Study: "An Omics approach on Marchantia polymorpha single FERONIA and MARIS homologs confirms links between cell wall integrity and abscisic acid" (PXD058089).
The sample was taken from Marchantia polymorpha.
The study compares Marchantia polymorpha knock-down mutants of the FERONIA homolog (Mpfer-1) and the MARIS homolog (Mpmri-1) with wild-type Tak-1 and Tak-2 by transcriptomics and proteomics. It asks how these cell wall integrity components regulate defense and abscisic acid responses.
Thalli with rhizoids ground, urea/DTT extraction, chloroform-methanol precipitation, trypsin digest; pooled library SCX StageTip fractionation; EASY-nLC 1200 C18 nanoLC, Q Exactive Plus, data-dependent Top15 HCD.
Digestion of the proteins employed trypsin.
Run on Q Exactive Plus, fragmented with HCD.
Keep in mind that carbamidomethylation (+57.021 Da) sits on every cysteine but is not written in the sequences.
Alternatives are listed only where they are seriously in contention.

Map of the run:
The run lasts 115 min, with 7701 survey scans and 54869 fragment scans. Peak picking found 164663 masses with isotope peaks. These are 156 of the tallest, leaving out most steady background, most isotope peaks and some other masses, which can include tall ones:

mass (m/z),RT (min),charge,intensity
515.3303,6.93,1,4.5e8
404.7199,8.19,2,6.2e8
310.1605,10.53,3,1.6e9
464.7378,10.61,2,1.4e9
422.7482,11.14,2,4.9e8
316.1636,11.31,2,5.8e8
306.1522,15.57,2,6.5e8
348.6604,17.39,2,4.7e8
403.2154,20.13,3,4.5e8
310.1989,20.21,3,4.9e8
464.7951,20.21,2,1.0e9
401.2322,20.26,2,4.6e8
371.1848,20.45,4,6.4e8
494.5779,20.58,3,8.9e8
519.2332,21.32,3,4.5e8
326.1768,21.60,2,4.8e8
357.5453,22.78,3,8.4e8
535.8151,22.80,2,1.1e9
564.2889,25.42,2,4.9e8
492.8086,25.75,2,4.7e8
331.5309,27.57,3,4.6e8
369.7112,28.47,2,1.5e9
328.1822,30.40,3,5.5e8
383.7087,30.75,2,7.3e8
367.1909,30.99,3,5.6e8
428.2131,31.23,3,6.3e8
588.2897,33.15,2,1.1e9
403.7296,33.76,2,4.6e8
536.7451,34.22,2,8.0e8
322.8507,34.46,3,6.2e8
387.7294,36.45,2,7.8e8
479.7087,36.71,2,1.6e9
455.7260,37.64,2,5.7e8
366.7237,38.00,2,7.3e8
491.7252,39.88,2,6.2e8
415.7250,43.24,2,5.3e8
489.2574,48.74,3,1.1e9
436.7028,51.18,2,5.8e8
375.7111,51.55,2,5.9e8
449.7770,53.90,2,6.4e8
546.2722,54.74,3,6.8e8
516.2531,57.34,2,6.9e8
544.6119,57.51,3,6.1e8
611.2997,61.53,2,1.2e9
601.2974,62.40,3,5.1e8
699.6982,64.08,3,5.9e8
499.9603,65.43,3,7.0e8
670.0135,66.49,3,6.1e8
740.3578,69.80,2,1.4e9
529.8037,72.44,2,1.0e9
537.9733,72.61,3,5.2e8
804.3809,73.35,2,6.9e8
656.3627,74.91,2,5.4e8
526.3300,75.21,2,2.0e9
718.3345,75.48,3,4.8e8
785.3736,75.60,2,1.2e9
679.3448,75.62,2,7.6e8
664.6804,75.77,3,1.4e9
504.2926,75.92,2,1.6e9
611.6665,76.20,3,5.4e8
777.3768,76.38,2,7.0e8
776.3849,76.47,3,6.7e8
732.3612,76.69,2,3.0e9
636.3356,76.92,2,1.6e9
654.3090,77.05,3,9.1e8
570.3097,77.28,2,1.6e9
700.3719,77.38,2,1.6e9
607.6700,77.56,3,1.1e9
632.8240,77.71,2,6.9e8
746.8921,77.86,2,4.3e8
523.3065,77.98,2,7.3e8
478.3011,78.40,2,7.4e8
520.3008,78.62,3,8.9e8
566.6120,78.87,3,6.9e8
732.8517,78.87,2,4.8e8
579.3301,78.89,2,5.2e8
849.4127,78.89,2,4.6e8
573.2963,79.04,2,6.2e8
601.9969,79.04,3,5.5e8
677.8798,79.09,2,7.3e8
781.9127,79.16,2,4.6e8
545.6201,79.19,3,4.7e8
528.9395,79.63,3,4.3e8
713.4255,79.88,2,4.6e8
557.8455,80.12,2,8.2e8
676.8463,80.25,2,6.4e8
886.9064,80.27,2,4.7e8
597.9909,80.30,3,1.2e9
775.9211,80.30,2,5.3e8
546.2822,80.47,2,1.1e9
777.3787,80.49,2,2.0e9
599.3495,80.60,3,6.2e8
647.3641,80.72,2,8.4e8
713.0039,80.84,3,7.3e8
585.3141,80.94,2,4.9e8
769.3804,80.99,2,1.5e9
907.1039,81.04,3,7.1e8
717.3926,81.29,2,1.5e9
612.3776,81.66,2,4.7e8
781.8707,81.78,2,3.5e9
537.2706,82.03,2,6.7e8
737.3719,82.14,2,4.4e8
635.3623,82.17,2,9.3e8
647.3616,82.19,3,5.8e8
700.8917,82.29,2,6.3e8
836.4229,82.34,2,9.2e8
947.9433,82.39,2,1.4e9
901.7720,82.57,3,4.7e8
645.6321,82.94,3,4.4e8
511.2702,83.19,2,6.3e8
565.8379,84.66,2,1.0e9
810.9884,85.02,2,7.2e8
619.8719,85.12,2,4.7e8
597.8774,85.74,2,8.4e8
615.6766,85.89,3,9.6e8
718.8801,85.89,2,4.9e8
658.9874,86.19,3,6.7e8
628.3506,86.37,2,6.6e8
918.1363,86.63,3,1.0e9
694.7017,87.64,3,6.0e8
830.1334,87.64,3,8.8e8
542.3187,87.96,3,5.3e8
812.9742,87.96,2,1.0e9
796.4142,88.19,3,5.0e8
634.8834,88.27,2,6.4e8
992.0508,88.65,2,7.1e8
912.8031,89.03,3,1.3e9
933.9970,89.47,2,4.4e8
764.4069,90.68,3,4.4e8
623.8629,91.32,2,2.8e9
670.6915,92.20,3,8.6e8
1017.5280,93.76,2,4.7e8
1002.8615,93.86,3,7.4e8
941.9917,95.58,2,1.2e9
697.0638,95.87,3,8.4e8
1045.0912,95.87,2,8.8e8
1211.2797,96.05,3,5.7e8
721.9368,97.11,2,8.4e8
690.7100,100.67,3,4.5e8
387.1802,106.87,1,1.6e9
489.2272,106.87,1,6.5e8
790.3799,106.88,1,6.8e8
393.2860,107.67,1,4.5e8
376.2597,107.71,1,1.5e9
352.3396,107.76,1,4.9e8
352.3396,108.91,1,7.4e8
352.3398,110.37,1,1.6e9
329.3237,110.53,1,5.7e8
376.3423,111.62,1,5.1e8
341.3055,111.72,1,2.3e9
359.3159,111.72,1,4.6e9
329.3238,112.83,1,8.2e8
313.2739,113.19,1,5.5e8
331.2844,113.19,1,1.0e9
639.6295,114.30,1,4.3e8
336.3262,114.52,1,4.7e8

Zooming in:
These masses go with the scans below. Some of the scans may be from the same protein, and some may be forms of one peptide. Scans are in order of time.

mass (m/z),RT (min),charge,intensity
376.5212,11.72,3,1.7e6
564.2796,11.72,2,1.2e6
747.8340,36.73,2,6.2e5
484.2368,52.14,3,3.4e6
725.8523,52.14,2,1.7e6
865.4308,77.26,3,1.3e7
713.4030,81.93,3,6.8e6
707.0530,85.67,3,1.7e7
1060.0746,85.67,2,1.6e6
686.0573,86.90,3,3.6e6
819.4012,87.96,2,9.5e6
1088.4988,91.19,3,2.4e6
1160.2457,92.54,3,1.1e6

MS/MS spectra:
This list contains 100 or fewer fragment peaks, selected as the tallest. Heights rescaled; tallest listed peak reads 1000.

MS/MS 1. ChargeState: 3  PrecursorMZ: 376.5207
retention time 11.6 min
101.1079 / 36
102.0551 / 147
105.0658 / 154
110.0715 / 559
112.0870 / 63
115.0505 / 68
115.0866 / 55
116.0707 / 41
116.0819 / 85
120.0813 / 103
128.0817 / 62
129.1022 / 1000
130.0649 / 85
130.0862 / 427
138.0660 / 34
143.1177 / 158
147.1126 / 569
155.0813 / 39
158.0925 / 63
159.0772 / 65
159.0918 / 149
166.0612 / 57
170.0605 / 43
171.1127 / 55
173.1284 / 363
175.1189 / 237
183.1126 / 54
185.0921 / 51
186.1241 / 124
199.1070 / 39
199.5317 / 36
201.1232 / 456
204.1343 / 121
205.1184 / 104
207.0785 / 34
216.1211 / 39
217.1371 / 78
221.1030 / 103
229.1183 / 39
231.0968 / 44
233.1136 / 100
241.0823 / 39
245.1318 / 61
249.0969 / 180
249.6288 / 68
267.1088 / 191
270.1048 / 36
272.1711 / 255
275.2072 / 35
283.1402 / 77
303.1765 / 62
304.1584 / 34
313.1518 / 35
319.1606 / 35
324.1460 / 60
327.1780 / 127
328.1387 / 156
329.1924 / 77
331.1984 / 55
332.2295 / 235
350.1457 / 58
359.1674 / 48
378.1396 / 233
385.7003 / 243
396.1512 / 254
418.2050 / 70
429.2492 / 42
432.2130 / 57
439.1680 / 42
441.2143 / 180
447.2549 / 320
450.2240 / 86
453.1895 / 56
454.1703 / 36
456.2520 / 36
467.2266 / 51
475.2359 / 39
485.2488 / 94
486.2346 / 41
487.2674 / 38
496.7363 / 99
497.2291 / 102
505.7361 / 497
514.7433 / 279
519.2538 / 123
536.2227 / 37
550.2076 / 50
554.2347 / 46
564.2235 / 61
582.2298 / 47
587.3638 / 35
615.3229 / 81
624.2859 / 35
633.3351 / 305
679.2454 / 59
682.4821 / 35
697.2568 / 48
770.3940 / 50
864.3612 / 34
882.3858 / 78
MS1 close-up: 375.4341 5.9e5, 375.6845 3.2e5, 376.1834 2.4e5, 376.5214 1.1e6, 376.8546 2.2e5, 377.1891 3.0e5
Peak assignments: 147.1126: y1 +K; 275.2072: y2 +K; 332.2295: y3 +G; 447.2549: y4 +N[+0.9840]; 633.3351: y5 +W; 770.3940: y6 +H; 385.7003: y6++; 450.2240: y7++ +E; 514.7433: y8++ +E; 229.1183: b2 +VE; 129.1022: y1-H2O; 130.0862: y1-NH3; 441.2143: y7-H2O++; 505.7361: y8-H2O++; 201.1232: a2; 378.1396: internal EEH-H2O; 396.1512: internal EEH; 453.1895: internal EHW; 582.2298: internal EEHW; 101.1079: K immonium; 102.0551: E immonium; 110.0715: H immonium; 159.0918: W immonium
Candidate sequences: {"VEEHWN[+0.9840]GKK": 0.99}

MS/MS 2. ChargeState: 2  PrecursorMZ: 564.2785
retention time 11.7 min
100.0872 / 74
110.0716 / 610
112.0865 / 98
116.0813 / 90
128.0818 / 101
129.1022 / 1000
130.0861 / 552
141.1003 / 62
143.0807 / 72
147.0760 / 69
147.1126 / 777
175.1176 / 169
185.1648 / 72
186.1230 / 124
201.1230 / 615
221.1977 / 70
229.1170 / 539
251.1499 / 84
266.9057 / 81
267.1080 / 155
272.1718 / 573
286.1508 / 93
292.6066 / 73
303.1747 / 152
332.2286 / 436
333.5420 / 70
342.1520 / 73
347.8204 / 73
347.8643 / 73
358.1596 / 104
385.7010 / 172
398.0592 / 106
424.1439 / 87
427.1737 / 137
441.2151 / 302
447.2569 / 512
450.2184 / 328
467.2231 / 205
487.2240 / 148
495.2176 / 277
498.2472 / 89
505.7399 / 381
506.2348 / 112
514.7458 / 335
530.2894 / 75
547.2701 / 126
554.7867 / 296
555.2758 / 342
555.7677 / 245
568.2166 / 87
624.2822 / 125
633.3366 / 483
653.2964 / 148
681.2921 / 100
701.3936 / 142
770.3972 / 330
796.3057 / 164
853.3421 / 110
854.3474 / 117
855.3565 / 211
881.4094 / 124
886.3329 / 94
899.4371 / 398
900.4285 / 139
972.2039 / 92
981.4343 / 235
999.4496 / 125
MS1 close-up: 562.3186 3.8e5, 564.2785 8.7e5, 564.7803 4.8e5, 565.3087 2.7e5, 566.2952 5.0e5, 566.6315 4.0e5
Same neutral mass as scan 1, at another charge and at about the same time. The peaks in common include scan 1's y1, y3, y4, y5, y6, y6++, y7++ and y8++.
Peak assignments: 147.1126: y1 +K; 332.2286: y3 +GK; 447.2569: y4 +N[+0.9840]; 633.3366: y5 +W; 770.3972: y6 +H; 385.7010: y6++; 899.4371: y7 +E; 450.2184: y7++; 514.7458: y8++ +E; 229.1170: b2 +VE; 358.1596: b3 +E; 495.2176: b4 +H; 681.2921: b5 +W; 853.3421: b7 +N[+0.9840]G; 427.1737: b7++; 981.4343: b8 +K; 129.1022: y1-H2O; 130.0861: y1-NH3; 881.4094: y7-H2O; 441.2151: y7-H2O++; 505.7399: y8-H2O++; 506.2348: y8-NH3++; 201.1230: a2; 467.2231: a4; 555.2758: parent-H2O++; 555.7677: parent-NH3++; 186.1230: internal GK; 267.1080: internal EH; 568.2166: internal EHWN[+0.9840]; 110.0716: H immonium; 854.3474: b7 M+1
Candidate sequences: {"VEEHWN[+0.9840]GKK": 0.99}

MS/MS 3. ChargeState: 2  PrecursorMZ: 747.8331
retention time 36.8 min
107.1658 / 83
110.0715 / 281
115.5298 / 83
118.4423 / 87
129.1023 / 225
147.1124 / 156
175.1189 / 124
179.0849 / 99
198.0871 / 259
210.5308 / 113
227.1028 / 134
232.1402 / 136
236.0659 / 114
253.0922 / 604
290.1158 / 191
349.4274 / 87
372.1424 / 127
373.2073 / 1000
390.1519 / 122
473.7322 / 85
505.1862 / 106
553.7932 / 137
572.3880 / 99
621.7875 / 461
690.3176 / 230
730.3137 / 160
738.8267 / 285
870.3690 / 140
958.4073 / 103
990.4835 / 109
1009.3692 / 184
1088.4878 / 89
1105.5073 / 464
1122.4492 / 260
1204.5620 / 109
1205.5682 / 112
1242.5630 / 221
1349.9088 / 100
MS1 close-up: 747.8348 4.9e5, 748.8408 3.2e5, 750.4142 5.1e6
Peak assignments: 147.1124: y1 +K; 373.2073: y3 +PE; 990.4835: y8; 1105.5073: y9 +D; 1242.5630: y10 +H; 621.7875: y10++; 690.3176: y11++ +H; 253.0922: b2 +DH; 390.1519: b3 +H; 1009.3692: b8; 1122.4492: b9 +L; 129.1023: y1-H2O; 1088.4878: y9-NH3; 372.1424: b3-H2O; 738.8267: parent-H2O++; 227.1028: internal PE; 110.0715: H immonium
Candidate sequences: {"DHHDNFDQLPEK": 0.99}

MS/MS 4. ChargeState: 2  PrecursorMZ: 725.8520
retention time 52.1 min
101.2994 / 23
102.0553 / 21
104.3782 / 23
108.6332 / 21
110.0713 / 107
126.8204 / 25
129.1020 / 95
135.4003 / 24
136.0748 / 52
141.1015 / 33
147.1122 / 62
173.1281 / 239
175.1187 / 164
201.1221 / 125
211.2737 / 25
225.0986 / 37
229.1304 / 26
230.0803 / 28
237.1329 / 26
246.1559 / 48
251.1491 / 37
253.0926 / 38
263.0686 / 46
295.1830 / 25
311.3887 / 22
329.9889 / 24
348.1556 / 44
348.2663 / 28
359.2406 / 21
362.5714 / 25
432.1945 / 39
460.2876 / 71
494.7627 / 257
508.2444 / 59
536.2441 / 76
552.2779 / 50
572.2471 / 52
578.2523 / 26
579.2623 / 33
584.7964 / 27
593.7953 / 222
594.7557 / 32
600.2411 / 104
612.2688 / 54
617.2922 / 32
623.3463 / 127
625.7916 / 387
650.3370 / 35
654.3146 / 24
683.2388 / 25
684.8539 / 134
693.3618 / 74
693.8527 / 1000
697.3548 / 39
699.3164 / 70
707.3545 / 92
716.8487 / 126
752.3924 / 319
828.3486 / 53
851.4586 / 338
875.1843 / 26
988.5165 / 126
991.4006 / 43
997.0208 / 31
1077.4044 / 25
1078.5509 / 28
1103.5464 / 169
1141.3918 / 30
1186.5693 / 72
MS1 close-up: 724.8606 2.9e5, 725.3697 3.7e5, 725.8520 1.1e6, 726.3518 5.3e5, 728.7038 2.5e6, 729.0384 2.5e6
Peak assignments: 175.1187: y1 +R; 246.1559: y2 +A; 359.2406: y3 +I; 460.2876: y4 +T; 623.3463: y5 +Y; 752.3924: y6 +E; 851.4586: y7 +V; 988.5165: y8 +H; 494.7627: y8++; 1103.5464: y9 +D; 552.2779: y9++; 625.7916: y10++ +M[+15.9949]; 201.1221: b2 +SI; 348.1556: b3 +M[+15.9949]; 600.2411: b5 +DH; 699.3164: b6 +V; 828.3486: b7 +E; 991.4006: b8 +Y; 229.1304: y2-NH3; 593.7953: y10-CH4SO++; 536.2441: b5-CH4SO; 173.1281: a2; 572.2471: a5; 693.8527: parent-CH4SO++; 716.8487: parent-H2O++; 225.0986: internal DH-CO; 237.1329: internal HV; 253.0926: internal DH; 263.0686: internal M[+15.9949]D; 102.0553: E immonium; 110.0713: H immonium; 136.0748: Y immonium
Candidate sequences: {"SIM[+15.9949]DHVEYTIAR": 0.99}

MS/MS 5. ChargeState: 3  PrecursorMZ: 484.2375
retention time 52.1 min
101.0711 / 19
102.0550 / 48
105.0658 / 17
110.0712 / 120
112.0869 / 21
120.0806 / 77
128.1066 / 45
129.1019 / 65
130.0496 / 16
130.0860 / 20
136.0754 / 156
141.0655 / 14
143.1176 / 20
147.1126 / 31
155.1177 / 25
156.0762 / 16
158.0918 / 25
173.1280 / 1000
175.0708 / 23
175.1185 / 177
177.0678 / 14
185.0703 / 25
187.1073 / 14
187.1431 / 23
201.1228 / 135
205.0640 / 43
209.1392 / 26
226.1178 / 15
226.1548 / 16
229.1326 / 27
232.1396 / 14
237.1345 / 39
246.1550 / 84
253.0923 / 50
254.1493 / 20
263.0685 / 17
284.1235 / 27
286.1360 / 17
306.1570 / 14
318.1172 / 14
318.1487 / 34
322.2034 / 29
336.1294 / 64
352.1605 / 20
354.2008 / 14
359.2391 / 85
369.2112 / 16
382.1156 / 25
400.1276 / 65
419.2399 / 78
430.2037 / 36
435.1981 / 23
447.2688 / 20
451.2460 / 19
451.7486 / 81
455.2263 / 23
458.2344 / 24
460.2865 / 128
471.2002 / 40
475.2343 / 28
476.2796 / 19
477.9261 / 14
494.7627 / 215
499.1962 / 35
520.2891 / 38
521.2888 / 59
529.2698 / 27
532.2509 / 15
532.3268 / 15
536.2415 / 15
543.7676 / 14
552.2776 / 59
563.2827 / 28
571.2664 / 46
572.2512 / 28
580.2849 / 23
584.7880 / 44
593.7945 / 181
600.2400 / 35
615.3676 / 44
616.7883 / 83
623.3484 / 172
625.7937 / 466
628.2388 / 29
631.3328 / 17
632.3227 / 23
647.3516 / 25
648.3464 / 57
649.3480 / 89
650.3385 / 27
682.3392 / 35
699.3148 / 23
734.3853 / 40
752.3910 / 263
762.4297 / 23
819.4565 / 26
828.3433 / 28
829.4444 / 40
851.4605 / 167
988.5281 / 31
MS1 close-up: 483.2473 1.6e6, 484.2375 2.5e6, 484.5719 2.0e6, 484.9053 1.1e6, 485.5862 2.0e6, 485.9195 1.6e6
The same neutral mass as scan 4, at another charge and at about the same time. Recurring here: scan 4's y3, y4, y5, y6, y7, y8++, y9++ and y10++.
Peak assignments: 175.1185: y1 +R; 246.1550: y2 +A; 359.2391: y3 +I; 460.2865: y4 +T; 623.3484: y5 +Y; 752.3910: y6 +E; 851.4605: y7 +V; 494.7627: y8++ +H; 552.2776: y9++ +D; 625.7937: y10++ +M[+15.9949]; 682.3392: y11++ +I; 455.2263: y11+++; 201.1228: b2 +SI; 600.2400: b5 +M[+15.9949]DH; 699.3148: b6 +V; 158.0918: y1-NH3; 734.3853: y6-H2O; 543.7676: y9-NH3++; 593.7945: y10-CH4SO++; 616.7883: y10-H2O++; 650.3385: y11-CH4SO++; 536.2415: b5-CH4SO; 173.1280: a2; 572.2512: a5; 209.1392: internal HV-CO; 237.1345: internal HV; 253.0923: internal DH; 263.0685: internal M[+15.9949]D; 352.1605: internal DHV; 400.1276: internal M[+15.9949]DH; 499.1962: internal M[+15.9949]DHV; 102.0550: E immonium; 110.0712: H immonium; 112.0869: R-NH3 immonium; 136.0754: Y immonium
Candidate sequences: {"SIM[+15.9949]DHVEYTIAR": 0.99}

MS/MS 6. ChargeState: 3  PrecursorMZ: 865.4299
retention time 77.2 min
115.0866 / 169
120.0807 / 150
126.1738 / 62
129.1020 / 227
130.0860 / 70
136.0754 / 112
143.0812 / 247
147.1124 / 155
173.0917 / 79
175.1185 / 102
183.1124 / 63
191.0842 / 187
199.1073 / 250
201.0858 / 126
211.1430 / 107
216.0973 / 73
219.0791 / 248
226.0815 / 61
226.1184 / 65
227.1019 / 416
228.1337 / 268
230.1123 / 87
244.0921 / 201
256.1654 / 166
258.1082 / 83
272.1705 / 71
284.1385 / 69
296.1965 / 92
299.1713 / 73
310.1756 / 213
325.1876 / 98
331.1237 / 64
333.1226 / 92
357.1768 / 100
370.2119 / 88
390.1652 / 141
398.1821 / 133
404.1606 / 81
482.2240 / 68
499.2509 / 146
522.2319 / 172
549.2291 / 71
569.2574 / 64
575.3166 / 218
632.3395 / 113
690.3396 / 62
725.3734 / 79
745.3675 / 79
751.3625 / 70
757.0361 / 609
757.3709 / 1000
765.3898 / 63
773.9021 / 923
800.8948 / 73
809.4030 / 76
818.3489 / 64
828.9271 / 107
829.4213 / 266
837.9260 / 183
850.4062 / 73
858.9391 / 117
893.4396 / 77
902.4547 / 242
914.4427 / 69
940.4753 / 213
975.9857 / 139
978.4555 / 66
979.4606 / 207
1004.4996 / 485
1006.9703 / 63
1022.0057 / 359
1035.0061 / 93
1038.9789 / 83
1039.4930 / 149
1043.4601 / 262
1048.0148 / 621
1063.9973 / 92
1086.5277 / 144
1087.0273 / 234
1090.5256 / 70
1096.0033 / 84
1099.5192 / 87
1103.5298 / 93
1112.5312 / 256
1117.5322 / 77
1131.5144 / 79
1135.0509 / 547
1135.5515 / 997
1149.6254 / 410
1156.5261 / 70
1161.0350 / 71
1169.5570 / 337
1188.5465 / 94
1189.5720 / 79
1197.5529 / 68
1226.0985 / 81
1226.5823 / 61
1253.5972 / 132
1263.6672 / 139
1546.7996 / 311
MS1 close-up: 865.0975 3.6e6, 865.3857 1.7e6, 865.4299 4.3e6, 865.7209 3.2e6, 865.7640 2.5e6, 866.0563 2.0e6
Peak assignments: 147.1124: y1 +K; 310.1756: y2 +Y; 1149.6254: y10; 575.3166: y10++; 1263.6672: y11 +N; 632.3395: y11++; 725.3734: y12++ +W; 1546.7996: y13 +P; 773.9021: y13++; 837.9260: y14++ +Q; 902.4547: y15++ +E; 975.9857: y16++ +F; 1004.4996: y17++ +G; 1048.0148: y18++ +S; 1112.5312: y19++ +E; 1169.5570: y20++ +N; 1226.0985: y21++ +L; 143.0812: b2 +AA; 256.1654: b3 +L; 370.2119: b4 +N; 499.2509: b5 +E; 129.1020: y1-H2O; 130.0860: y1-NH3; 765.3898: y13-NH3++; 828.9271: y14-H2O++; 829.4213: y14-NH3++; 1039.4930: y18-NH3++; 1103.5298: y19-H2O++; 1161.0350: y20-NH3++; 482.2240: b5-NH3; 569.2574: b6-NH3; 115.0866: a2; 199.1073: internal PT; 216.0973: internal NE-CO; 226.0815: internal NE-H2O; 226.1184: internal QP; 228.1337: internal LN; 230.1123: internal EQ-CO; 244.0921: internal NE; 258.1082: internal EQ; 284.1385: internal PW; 299.1713: internal ALN; 331.1237: internal NES; 357.1768: internal LNE; 398.1821: internal PWN; 120.0807: F immonium; 136.0754: Y immonium
Candidate sequences: {"AALNESGFEQPWNPSSRPTTIYK via the M+1 peak": 0.99}

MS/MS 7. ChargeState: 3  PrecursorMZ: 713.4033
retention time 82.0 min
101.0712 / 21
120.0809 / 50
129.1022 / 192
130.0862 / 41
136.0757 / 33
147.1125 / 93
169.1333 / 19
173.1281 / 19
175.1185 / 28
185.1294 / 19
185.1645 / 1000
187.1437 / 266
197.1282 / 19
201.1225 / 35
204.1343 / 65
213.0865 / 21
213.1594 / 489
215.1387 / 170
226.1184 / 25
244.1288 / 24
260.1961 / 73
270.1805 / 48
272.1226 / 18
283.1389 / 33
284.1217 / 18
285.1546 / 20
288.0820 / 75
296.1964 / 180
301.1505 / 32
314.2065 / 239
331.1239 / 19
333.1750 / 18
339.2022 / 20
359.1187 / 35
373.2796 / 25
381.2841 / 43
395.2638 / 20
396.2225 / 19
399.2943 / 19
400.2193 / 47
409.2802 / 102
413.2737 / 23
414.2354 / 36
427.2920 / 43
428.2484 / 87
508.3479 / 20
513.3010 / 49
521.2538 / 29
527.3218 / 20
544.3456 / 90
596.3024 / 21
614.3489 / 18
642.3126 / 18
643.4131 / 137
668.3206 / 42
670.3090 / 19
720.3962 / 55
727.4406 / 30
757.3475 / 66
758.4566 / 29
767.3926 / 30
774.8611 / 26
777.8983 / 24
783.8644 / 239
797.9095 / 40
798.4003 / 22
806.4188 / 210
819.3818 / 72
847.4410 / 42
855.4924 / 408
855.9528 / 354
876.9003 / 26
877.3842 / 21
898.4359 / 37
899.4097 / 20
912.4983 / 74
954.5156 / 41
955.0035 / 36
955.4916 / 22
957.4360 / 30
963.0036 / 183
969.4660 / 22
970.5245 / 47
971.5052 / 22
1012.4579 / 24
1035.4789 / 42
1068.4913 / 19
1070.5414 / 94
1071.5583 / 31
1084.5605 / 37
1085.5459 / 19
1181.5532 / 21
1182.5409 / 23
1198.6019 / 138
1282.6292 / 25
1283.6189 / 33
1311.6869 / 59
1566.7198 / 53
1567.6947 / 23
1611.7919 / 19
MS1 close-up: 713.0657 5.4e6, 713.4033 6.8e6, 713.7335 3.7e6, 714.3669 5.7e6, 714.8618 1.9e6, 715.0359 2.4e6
Peak assignments: 147.1125: y1 +K; 260.1961: y2 +L; 373.2796: y3 +L; 187.1437: y3++; 544.3456: y5 +GN; 643.4131: y6 +V; 855.4924: y8 +PD; 428.2484: y8++; 970.5245: y9 +D; 1084.5605: y10 +N; 1198.6019: y11 +N; 1311.6869: y12 +I; 720.3962: y13++ +K; 806.4188: y15++ +GD; 855.9528: y16++ +V; 912.4983: y17++ +I; 213.1594: b2 +LV; 314.2065: b3 +T; 427.2920: b4 +I; 527.3218: b10++; 129.1022: y1-H2O; 130.0862: y1-NH3; 797.9095: y15-NH3++; 847.4410: y16-NH3++; 296.1964: b3-H2O; 409.2802: b4-H2O; 508.3479: b5-H2O; 185.1645: a2; 399.2943: a4; 173.1281: internal VT-CO; 197.1282: internal TI-H2O; 201.1225: internal VT; 213.0865: internal DP; 215.1387: internal TI; 244.1288: internal DK; 270.1805: internal IVG; 272.1226: internal VGD; 285.1546: internal GNL; 301.1505: internal GDK; 400.2193: internal VGDK; 413.2737: internal VTIV; 414.2354: internal GDKI; 596.3024: internal PDVGNL
Candidate sequences: {"LVTIVGDKINNDPDVGNLLK via the M+1 peak": 0.99}

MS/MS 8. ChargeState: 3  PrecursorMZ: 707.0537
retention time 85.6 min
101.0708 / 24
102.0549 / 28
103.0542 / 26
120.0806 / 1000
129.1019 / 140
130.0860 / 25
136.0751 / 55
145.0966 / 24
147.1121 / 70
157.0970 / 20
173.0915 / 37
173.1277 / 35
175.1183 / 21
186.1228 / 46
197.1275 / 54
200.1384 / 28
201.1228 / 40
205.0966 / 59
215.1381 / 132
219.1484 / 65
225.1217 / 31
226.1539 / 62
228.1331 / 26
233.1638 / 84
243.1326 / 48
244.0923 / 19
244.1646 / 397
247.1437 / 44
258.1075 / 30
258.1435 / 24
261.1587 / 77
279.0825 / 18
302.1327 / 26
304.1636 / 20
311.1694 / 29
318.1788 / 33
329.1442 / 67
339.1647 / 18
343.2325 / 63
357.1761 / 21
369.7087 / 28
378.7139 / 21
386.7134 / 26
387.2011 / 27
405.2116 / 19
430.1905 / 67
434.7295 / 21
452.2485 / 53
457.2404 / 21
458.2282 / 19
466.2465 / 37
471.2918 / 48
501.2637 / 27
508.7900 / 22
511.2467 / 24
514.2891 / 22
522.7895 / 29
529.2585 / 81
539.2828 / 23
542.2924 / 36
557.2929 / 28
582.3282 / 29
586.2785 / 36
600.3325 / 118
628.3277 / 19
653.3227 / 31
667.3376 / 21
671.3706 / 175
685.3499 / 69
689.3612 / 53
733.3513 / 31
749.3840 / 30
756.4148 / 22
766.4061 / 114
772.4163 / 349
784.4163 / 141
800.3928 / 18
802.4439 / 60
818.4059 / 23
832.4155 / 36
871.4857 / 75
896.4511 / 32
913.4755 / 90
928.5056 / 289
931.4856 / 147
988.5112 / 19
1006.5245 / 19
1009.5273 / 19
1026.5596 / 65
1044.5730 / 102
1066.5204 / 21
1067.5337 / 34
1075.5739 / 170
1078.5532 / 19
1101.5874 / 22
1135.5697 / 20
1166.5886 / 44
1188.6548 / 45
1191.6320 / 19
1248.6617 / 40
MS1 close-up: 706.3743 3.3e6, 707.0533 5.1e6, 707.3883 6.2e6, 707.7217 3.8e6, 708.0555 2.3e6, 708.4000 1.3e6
Peak assignments: 147.1121: y1 +K; 244.1646: y2 +P; 343.2325: y3 +V; 471.2918: y4 +Q; 600.3325: y5 +E; 671.3706: y6 +A; 772.4163: y7 +T; 386.7134: y7++; 871.4857: y8 +V; 928.5056: y9 +G; 1075.5739: y10 +F; 1188.6548: y11 +L; 243.1326: b2 +EI; 557.2929: b5 +GKE; 784.4163: b7 +NI; 931.4856: b8 +F; 466.2465: b8++; 1044.5730: b9 +L; 522.7895: b9++; 1191.6320: b10 +F; 1248.6617: b11 +G; 129.1019: y1-H2O; 130.0860: y1-NH3; 226.1539: y2-H2O; 582.3282: y5-H2O; 225.1217: b2-H2O; 539.2828: b5-H2O; 653.3227: b6-H2O; 766.4061: b7-H2O; 913.4755: b8-H2O; 457.2404: b8-H2O++; 1026.5596: b9-H2O; 102.0549: a1; 215.1381: a2; 145.0966: internal TA-CO; 157.0970: internal GV; 173.0915: internal TA; 173.1277: internal VT-CO; 186.1228: internal GK; 197.1275: internal VP; 200.1384: internal NI-CO; 201.1228: internal VT; 205.0966: internal FG; 228.1331: internal NI; 233.1638: internal IF-CO; 244.0923: internal EN; 258.1075: internal EQ; 258.1435: internal KE; 261.1587: internal IF; 302.1327: internal TAE; 304.1636: internal FGV; 318.1788: internal LFG; 329.1442: internal AEQ; 339.1647: internal ENI-H2O; 357.1761: internal ENI; 405.2116: internal FGVT; 430.1905: internal TAEQ; 101.0708: Q immonium; 120.0806: F immonium
Candidate sequences: {"EIGKENIFLFGVTAEQVPK": 0.99}

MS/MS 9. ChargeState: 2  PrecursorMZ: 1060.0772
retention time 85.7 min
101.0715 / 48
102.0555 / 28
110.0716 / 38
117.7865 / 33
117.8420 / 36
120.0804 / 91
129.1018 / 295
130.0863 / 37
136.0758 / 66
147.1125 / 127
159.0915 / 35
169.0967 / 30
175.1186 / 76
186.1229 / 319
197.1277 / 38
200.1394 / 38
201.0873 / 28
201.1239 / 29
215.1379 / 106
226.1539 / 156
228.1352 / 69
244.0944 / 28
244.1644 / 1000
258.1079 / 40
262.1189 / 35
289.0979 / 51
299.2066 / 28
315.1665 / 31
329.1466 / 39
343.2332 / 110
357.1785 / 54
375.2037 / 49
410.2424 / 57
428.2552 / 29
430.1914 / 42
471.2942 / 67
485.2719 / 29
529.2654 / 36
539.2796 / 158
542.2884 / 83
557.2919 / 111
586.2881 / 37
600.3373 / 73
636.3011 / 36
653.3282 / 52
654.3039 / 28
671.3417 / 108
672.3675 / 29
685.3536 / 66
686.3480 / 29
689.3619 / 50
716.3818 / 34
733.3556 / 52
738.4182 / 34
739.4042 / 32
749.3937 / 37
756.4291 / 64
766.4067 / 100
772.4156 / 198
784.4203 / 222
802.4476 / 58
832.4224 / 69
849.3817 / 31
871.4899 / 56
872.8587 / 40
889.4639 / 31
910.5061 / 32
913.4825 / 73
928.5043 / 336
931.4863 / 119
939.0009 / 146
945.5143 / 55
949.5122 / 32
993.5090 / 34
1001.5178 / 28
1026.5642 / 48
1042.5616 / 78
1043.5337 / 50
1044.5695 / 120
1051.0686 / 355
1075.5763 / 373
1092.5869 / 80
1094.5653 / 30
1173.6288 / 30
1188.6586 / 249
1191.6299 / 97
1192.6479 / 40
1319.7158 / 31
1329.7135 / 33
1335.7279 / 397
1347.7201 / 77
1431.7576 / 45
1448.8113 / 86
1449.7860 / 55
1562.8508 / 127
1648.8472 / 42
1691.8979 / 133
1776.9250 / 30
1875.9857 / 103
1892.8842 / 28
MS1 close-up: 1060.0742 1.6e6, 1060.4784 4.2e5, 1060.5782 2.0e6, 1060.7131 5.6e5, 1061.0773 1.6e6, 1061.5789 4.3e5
The same neutral mass as scan 8, at another charge and at about the same time. The peaks in common include that scan's y3, y4, y5, y7, y8, y9, y10 and y11.
Peak assignments: 147.1125: y1 +K; 244.1644: y2 +P; 343.2332: y3 +V; 471.2942: y4 +Q; 600.3373: y5 +E; 772.4156: y7 +TA; 871.4899: y8 +V; 928.5043: y9 +G; 1075.5763: y10 +F; 1188.6586: y11 +L; 1335.7279: y12 +F; 1448.8113: y13 +I; 1562.8508: y14 +N; 1691.8979: y15 +E; 910.5061: y16++ +K; 939.0009: y17++ +G; 428.2552: b4; 557.2919: b5 +E; 671.3417: b6 +N; 784.4203: b7 +I; 931.4863: b8 +F; 1044.5695: b9 +L; 1191.6299: b10 +F; 1347.7201: b12 +GV; 1648.8472: b15 +TAE; 1776.9250: b16 +Q; 1875.9857: b17 +V; 129.1018: y1-H2O; 130.0863: y1-NH3; 226.1539: y2-H2O; 410.2424: b4-H2O; 539.2796: b5-H2O; 653.3282: b6-H2O; 654.3039: b6-NH3; 766.4067: b7-H2O; 913.4825: b8-H2O; 1026.5642: b9-H2O; 1173.6288: b10-H2O; 1329.7135: b12-H2O; 1431.7576: b13-NH3; 716.3818: b13-NH3++; 102.0555: a1; 215.1379: a2; 1051.0686: parent-H2O++; 186.1229: internal GK; 197.1277: internal VP; 200.1394: internal NI-CO; 201.0873: internal AE; 201.1239: internal VT; 228.1352: internal NI; 244.0944: internal EN; 258.1079: internal EQ; 299.2066: internal IGK; 315.1665: internal GKE; 329.1466: internal AEQ; 357.1785: internal ENI; 375.2037: internal NIF; 430.1914: internal TAEQ; 485.2719: internal KENI; 101.0715: Q immonium; 120.0804: F immonium
Candidate sequences: {"EIGKENIFLFGVTAEQVPK": 0.99}

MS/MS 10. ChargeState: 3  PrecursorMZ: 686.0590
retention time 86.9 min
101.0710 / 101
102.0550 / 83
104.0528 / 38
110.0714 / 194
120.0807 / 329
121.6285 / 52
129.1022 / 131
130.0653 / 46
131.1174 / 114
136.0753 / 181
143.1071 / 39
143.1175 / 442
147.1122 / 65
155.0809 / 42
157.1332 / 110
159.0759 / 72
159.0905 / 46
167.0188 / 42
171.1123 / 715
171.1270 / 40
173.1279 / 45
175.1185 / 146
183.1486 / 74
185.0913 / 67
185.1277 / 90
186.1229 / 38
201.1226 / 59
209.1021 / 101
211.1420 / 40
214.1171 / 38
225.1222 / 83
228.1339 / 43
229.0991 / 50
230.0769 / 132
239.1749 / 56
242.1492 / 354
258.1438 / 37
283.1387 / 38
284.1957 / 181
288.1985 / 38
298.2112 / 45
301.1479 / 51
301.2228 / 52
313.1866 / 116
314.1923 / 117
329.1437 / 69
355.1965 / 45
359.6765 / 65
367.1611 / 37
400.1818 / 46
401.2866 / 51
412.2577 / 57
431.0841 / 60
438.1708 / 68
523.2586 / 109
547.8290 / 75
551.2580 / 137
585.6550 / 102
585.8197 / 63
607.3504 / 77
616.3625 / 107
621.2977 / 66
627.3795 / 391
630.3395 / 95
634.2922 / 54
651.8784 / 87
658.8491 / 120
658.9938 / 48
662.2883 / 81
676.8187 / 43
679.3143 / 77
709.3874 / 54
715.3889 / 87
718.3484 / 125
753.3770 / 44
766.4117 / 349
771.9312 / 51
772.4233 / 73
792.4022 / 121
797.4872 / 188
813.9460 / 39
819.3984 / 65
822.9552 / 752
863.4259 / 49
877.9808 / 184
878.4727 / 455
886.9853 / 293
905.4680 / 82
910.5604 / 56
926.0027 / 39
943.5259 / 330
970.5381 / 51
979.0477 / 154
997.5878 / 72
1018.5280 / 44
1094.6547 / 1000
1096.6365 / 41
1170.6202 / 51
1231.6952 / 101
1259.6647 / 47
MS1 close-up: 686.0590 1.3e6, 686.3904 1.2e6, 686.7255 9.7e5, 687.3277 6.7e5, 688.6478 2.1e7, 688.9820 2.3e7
Peak assignments: 175.1185: y1 +R; 288.1985: y2 +L; 401.2866: y3 +L; 627.3795: y5 +PE; 314.1923: y5++; 797.4872: y7 +GI; 910.5604: y8 +I; 997.5878: y9 +S; 1094.6547: y10 +P; 547.8290: y10++; 1231.6952: y11 +H; 616.3625: y11++; 651.8784: y12++ +A; 709.3874: y13++ +D; 766.4117: y14++ +N; 822.9552: y15++ +L; 886.9853: y16++ +Q; 943.5259: y17++ +L; 979.0477: y18++ +A; 171.1123: b2 +VA; 284.1957: b3 +L; 412.2577: b4 +Q; 1259.6647: b12; 630.3395: b12++; 658.8491: b13++ +G; 715.3889: b14++ +I; 607.3504: y11-H2O++; 813.9460: y15-H2O++; 877.9808: y16-H2O++; 878.4727: y16-NH3++; 970.5381: y18-NH3++; 143.1175: a2; 157.1332: internal AL-CO; 173.1279: internal SI-CO; 183.1486: internal IP-CO; 185.0913: internal PS; 185.1277: internal AL; 201.1226: internal SI; 209.1021: internal AH; 211.1420: internal IP; 228.1339: internal LN; 230.0769: internal ND; 242.1492: internal LQ; 258.1438: internal SIG; 313.1866: internal ALQ; 355.1965: internal PSIG; 438.1708: internal NDAH; 101.0710: Q immonium; 102.0550: E immonium; 110.0714: H immonium
Candidate sequences: {"VALQLNDAHPSIGIPELLR": 0.99}

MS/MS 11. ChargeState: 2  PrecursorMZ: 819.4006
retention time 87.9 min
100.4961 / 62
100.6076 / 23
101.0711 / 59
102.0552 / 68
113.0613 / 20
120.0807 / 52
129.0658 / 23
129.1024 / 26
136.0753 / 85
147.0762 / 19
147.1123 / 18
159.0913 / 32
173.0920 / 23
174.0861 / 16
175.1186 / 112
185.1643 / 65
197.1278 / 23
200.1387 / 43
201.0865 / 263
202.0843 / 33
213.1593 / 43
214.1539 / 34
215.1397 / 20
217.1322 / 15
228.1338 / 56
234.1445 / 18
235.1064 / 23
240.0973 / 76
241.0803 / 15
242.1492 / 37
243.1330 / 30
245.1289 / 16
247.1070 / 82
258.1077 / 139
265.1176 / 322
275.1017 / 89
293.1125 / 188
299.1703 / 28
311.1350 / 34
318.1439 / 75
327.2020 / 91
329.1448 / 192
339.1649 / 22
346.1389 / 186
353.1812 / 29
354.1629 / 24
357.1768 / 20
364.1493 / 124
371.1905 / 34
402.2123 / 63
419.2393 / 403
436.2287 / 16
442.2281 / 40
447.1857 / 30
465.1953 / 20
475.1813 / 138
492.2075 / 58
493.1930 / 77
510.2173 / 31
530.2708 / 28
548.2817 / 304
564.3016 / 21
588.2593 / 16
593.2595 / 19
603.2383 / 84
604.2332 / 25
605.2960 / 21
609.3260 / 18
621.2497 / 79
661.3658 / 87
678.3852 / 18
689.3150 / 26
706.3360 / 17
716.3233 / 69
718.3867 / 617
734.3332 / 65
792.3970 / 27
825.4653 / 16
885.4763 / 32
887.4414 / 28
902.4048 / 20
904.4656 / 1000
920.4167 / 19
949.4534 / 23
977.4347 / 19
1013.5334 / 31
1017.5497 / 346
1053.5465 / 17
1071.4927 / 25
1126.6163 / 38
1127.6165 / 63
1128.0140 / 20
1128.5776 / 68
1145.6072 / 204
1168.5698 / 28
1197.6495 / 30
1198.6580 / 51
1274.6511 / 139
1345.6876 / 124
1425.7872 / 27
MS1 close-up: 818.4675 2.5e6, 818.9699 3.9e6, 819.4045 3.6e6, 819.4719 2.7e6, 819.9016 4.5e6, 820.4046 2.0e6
Peak assignments: 175.1186: y1 +R; 419.2393: y3 +PF; 548.2817: y4 +E; 661.3658: y5 +I; 718.3867: y6 +G; 904.4656: y7 +W; 1017.5497: y8 +I; 1145.6072: y9 +Q; 1274.6511: y10 +E; 1345.6876: y11 +A; 293.1125: b2 +EY; 364.1493: b3 +A; 493.1930: b4 +E; 621.2497: b5 +Q; 734.3332: b6 +I; 920.4167: b7 +W; 977.4347: b8 +G; 402.2123: y3-NH3; 530.2708: y4-H2O; 887.4414: y7-NH3; 1128.5776: y9-NH3; 564.3016: y9-H2O++; 275.1017: b2-H2O; 346.1389: b3-H2O; 475.1813: b4-H2O; 603.2383: b5-H2O; 716.3233: b6-H2O; 902.4048: b7-H2O; 102.0552: a1; 265.1176: a2; 465.1953: a4; 593.2595: a5; 706.3360: a6; 173.0920: internal AE-CO; 201.0865: internal AE; 214.1539: internal QI-CO; 215.1397: internal IE-CO; 217.1322: internal PF-CO; 235.1064: internal YA; 240.0973: internal EQ-H2O; 242.1492: internal QI; 243.1330: internal IE; 245.1289: internal PF; 258.1077: internal EQ; 311.1350: internal AEQ-H2O; 329.1448: internal AEQ; 353.1812: internal EQI-H2O; 371.1905: internal EQI; 442.2281: internal AEQI; 492.2075: internal YAEQ; 101.0711: Q immonium; 120.0807: F immonium; 136.0753: Y immonium; 159.0913: W immonium
Candidate sequences: {"EYAEQIWGIEPFR": 0.99}

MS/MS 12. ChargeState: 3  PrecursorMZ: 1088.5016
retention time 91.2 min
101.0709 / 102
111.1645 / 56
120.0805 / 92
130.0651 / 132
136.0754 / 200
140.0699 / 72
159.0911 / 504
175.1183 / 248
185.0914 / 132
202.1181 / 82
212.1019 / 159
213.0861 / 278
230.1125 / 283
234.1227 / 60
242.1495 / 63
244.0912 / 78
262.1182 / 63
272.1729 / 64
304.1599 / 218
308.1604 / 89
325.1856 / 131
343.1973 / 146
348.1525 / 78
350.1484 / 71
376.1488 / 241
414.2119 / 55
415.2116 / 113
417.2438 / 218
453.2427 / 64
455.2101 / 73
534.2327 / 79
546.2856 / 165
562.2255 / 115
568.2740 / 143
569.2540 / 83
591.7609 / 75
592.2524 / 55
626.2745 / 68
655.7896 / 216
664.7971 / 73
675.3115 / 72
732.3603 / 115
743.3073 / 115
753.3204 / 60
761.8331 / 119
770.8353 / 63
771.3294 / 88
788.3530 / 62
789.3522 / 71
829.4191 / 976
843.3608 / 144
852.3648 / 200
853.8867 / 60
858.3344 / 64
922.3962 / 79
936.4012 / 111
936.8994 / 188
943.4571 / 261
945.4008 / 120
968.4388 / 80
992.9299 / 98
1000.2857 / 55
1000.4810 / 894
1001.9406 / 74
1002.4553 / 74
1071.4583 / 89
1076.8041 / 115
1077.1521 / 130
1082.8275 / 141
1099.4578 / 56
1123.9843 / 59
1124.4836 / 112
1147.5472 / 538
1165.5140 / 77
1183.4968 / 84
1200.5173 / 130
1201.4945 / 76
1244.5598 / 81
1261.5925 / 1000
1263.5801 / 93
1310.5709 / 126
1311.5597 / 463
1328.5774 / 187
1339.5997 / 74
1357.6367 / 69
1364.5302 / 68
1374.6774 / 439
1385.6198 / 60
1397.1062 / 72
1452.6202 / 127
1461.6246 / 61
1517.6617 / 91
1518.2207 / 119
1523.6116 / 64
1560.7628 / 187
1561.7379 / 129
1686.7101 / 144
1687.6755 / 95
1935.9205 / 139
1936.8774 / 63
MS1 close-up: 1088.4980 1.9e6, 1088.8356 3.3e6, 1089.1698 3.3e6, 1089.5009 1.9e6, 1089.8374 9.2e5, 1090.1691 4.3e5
Peak assignments: 175.1183: y1 +R; 304.1599: y2 +E; 417.2438: y3 +I; 546.2856: y4 +E; 732.3603: y5 +W; 829.4191: y6 +P; 415.2116: y6++; 943.4571: y7 +N; 1000.4810: y8 +G; 1147.5472: y9 +F; 1261.5925: y10 +N; 1374.6774: y11 +L; 1560.7628: y12 +W; 1935.9205: y15 +PDY; 968.4388: y15++; 1165.5140: y18++ +HEQ; 1339.5997: y21++ +GYQ; 1397.1062: y22++ +D; 1517.6617: y24++ +LQ; 230.1125: b2 +QT; 343.1973: b3 +L; 1200.5173: b10; 1328.5774: b11 +Q; 664.7971: b11++; 770.8353: b13++ +PD; 852.3648: b14++ +Y; 945.4008: b15++ +W; 1001.9406: b16++ +L; 1244.5598: y10-NH3; 1357.6367: y11-NH3; 853.8867: y13-NH3++; 1452.6202: y23-NH3++; 212.1019: b2-H2O; 213.0861: b2-NH3; 325.1856: b3-H2O; 453.2427: b4-H2O; 568.2740: b5-H2O; 569.2540: b5-NH3; 626.2745: b6-NH3; 788.3530: b7-H2O; 789.3522: b7-NH3; 1183.4968: b10-NH3; 591.7609: b10-H2O++; 592.2524: b10-NH3++; 1310.5709: b11-H2O; 1311.5597: b11-NH3; 655.7896: b11-H2O++; 1523.6116: b13-NH3; 761.8331: b13-H2O++; 1686.7101: b14-NH3; 843.3608: b14-H2O++; 936.4012: b15-H2O++; 936.8994: b15-NH3++; 992.9299: b16-H2O++; 1123.9843: b18-NH3++; 101.0709: a1; 202.1181: a2; 1082.8275: parent-NH3+++; 234.1227: internal NF-CO; 242.1495: internal LQ; 244.0912: internal QD; 262.1182: internal NF; 350.1484: internal YW; 376.1488: internal PDY; 414.2119: internal WLN; 562.2255: internal PDYW; 675.3115: internal PDYWL; 120.0805: F immonium; 136.0754: Y immonium; 159.0911: W immonium; 1124.4836: b18-NH3++ M+1
Candidate sequences: {"QTLQDGYQHEQPDYWLNFGNPWEIER": 0.99}

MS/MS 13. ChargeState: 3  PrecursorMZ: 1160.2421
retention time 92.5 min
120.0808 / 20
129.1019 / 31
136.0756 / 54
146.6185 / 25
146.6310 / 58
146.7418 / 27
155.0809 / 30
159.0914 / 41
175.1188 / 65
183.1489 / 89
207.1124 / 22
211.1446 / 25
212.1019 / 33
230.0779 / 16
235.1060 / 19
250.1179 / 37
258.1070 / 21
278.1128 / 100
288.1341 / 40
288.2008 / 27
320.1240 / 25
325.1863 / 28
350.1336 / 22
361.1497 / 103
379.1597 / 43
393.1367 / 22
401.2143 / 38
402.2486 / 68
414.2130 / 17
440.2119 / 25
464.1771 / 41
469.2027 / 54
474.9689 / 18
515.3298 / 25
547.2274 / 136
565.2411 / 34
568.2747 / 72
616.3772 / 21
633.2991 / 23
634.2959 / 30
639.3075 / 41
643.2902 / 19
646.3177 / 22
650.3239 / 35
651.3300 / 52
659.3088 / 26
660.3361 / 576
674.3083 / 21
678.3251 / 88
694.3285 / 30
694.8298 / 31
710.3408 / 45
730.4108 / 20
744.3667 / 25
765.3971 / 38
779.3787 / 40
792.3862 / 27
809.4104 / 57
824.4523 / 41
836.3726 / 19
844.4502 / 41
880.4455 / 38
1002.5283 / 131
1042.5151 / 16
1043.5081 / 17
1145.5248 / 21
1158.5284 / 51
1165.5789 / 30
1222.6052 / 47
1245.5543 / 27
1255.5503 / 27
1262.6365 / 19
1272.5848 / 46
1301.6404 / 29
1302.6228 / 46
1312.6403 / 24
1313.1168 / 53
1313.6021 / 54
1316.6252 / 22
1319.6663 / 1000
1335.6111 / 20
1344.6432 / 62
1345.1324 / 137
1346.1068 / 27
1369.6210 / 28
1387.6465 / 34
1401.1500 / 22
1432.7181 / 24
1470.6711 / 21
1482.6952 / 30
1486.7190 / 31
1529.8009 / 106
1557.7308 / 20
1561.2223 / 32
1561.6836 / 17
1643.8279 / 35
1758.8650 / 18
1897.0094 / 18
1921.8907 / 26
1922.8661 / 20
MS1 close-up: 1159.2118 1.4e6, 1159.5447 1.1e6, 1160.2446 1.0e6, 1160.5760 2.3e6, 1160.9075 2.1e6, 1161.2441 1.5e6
Peak assignments: 175.1188: y1 +R; 288.2008: y2 +L; 402.2486: y3 +N; 515.3298: y4 +I; 616.3772: y5 +T; 730.4108: y6 +N; 844.4502: y7 +N; 1002.5283: y9 +GT; 1165.5789: y10 +Y; 1222.6052: y11 +G; 1319.6663: y12 +P; 660.3361: y12++; 1529.8009: y14 +PI; 765.3971: y14++; 1643.8279: y15 +N; 1758.8650: y16 +D; 278.1128: b2 +NY; 379.1597: b3 +T; 565.2411: b4 +W; 678.3251: b5 +L; 1316.6252: b11; 1387.6465: b12 +A; 1486.7190: b13 +V; 1301.6404: y12-H2O; 1302.6228: y12-NH3; 651.3300: y12-H2O++; 361.1497: b3-H2O; 547.2274: b4-H2O; 250.1179: a2; 650.3239: a5; 155.0809: internal PG; 183.1489: internal LP-CO; 207.1124: internal AY-CO; 211.1446: internal LP; 212.1019: internal PN; 230.0779: internal DN; 235.1060: internal AY; 258.1070: internal EQ; 288.1341: internal TW; 325.1863: internal LPN; 350.1336: internal AYD; 393.1367: internal YDN; 401.2143: internal TWL; 440.2119: internal DNPI; 464.1771: internal AYDN; 469.2027: internal PNEQ; 639.3075: internal PNEQVA; 136.0756: Y immonium; 159.0914: W immonium
Candidate sequences: {"NYTWLPNEQVAAVAYDNPIPGYGTNNTINLR": 0.99}

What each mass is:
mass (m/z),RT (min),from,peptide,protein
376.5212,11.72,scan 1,VEEHWN[+0.9840]GKK,"Alpha-1,4 glucan phosphorylase (A0AAF6BTM7)"
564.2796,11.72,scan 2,VEEHWN[+0.9840]GKK,"Alpha-1,4 glucan phosphorylase (A0AAF6BTM7)"
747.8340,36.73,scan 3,DHHDNFDQLPEK,"Alpha-1,4 glucan phosphorylase (A0AAF6BTM7)"
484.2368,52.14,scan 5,SIM[+15.9949]DHVEYTIAR,"Alpha-1,4 glucan phosphorylase (A0AAF6BTM7)"
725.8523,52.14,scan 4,SIM[+15.9949]DHVEYTIAR,"Alpha-1,4 glucan phosphorylase (A0AAF6BTM7)"
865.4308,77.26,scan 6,AALNESGFEQPWNPSSRPTTIYK via the M+1 peak,"Alpha-1,4 glucan phosphorylase (A0AAF6BTM7)"
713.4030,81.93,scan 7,LVTIVGDKINNDPDVGNLLK via the M+1 peak,"Alpha-1,4 glucan phosphorylase (A0AAF6BTM7)"
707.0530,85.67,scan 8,EIGKENIFLFGVTAEQVPK,"Alpha-1,4 glucan phosphorylase (A0AAF6BTM7)"
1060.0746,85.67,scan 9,EIGKENIFLFGVTAEQVPK,"Alpha-1,4 glucan phosphorylase (A0AAF6BTM7)"
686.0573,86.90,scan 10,VALQLNDAHPSIGIPELLR,"Alpha-1,4 glucan phosphorylase (A0AAF6BTM7)"
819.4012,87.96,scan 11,EYAEQIWGIEPFR,"Alpha-1,4 glucan phosphorylase (A0AAF6BTM7)"
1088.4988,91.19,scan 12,QTLQDGYQHEQPDYWLNFGNPWEIER,"Alpha-1,4 glucan phosphorylase (A0AAF6BTM7)"
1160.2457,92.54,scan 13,NYTWLPNEQVAAVAYDNPIPGYGTNNTINLR,"Alpha-1,4 glucan phosphorylase (A0AAF6BTM7)"

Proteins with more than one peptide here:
- Scans 1, 2, 3, 4, 5, 6, 7, 8, 9, 10, 11, 12 and 13: 10 peptides of Alpha-1,4 glucan phosphorylase (Mp_6g18970, A0AAF6BTM7). These scans cover residues 212-234, 270-281, 408-433, 446-485, 556-586, 860-879, 940-958 and 1053-1065 of its 1068 residues.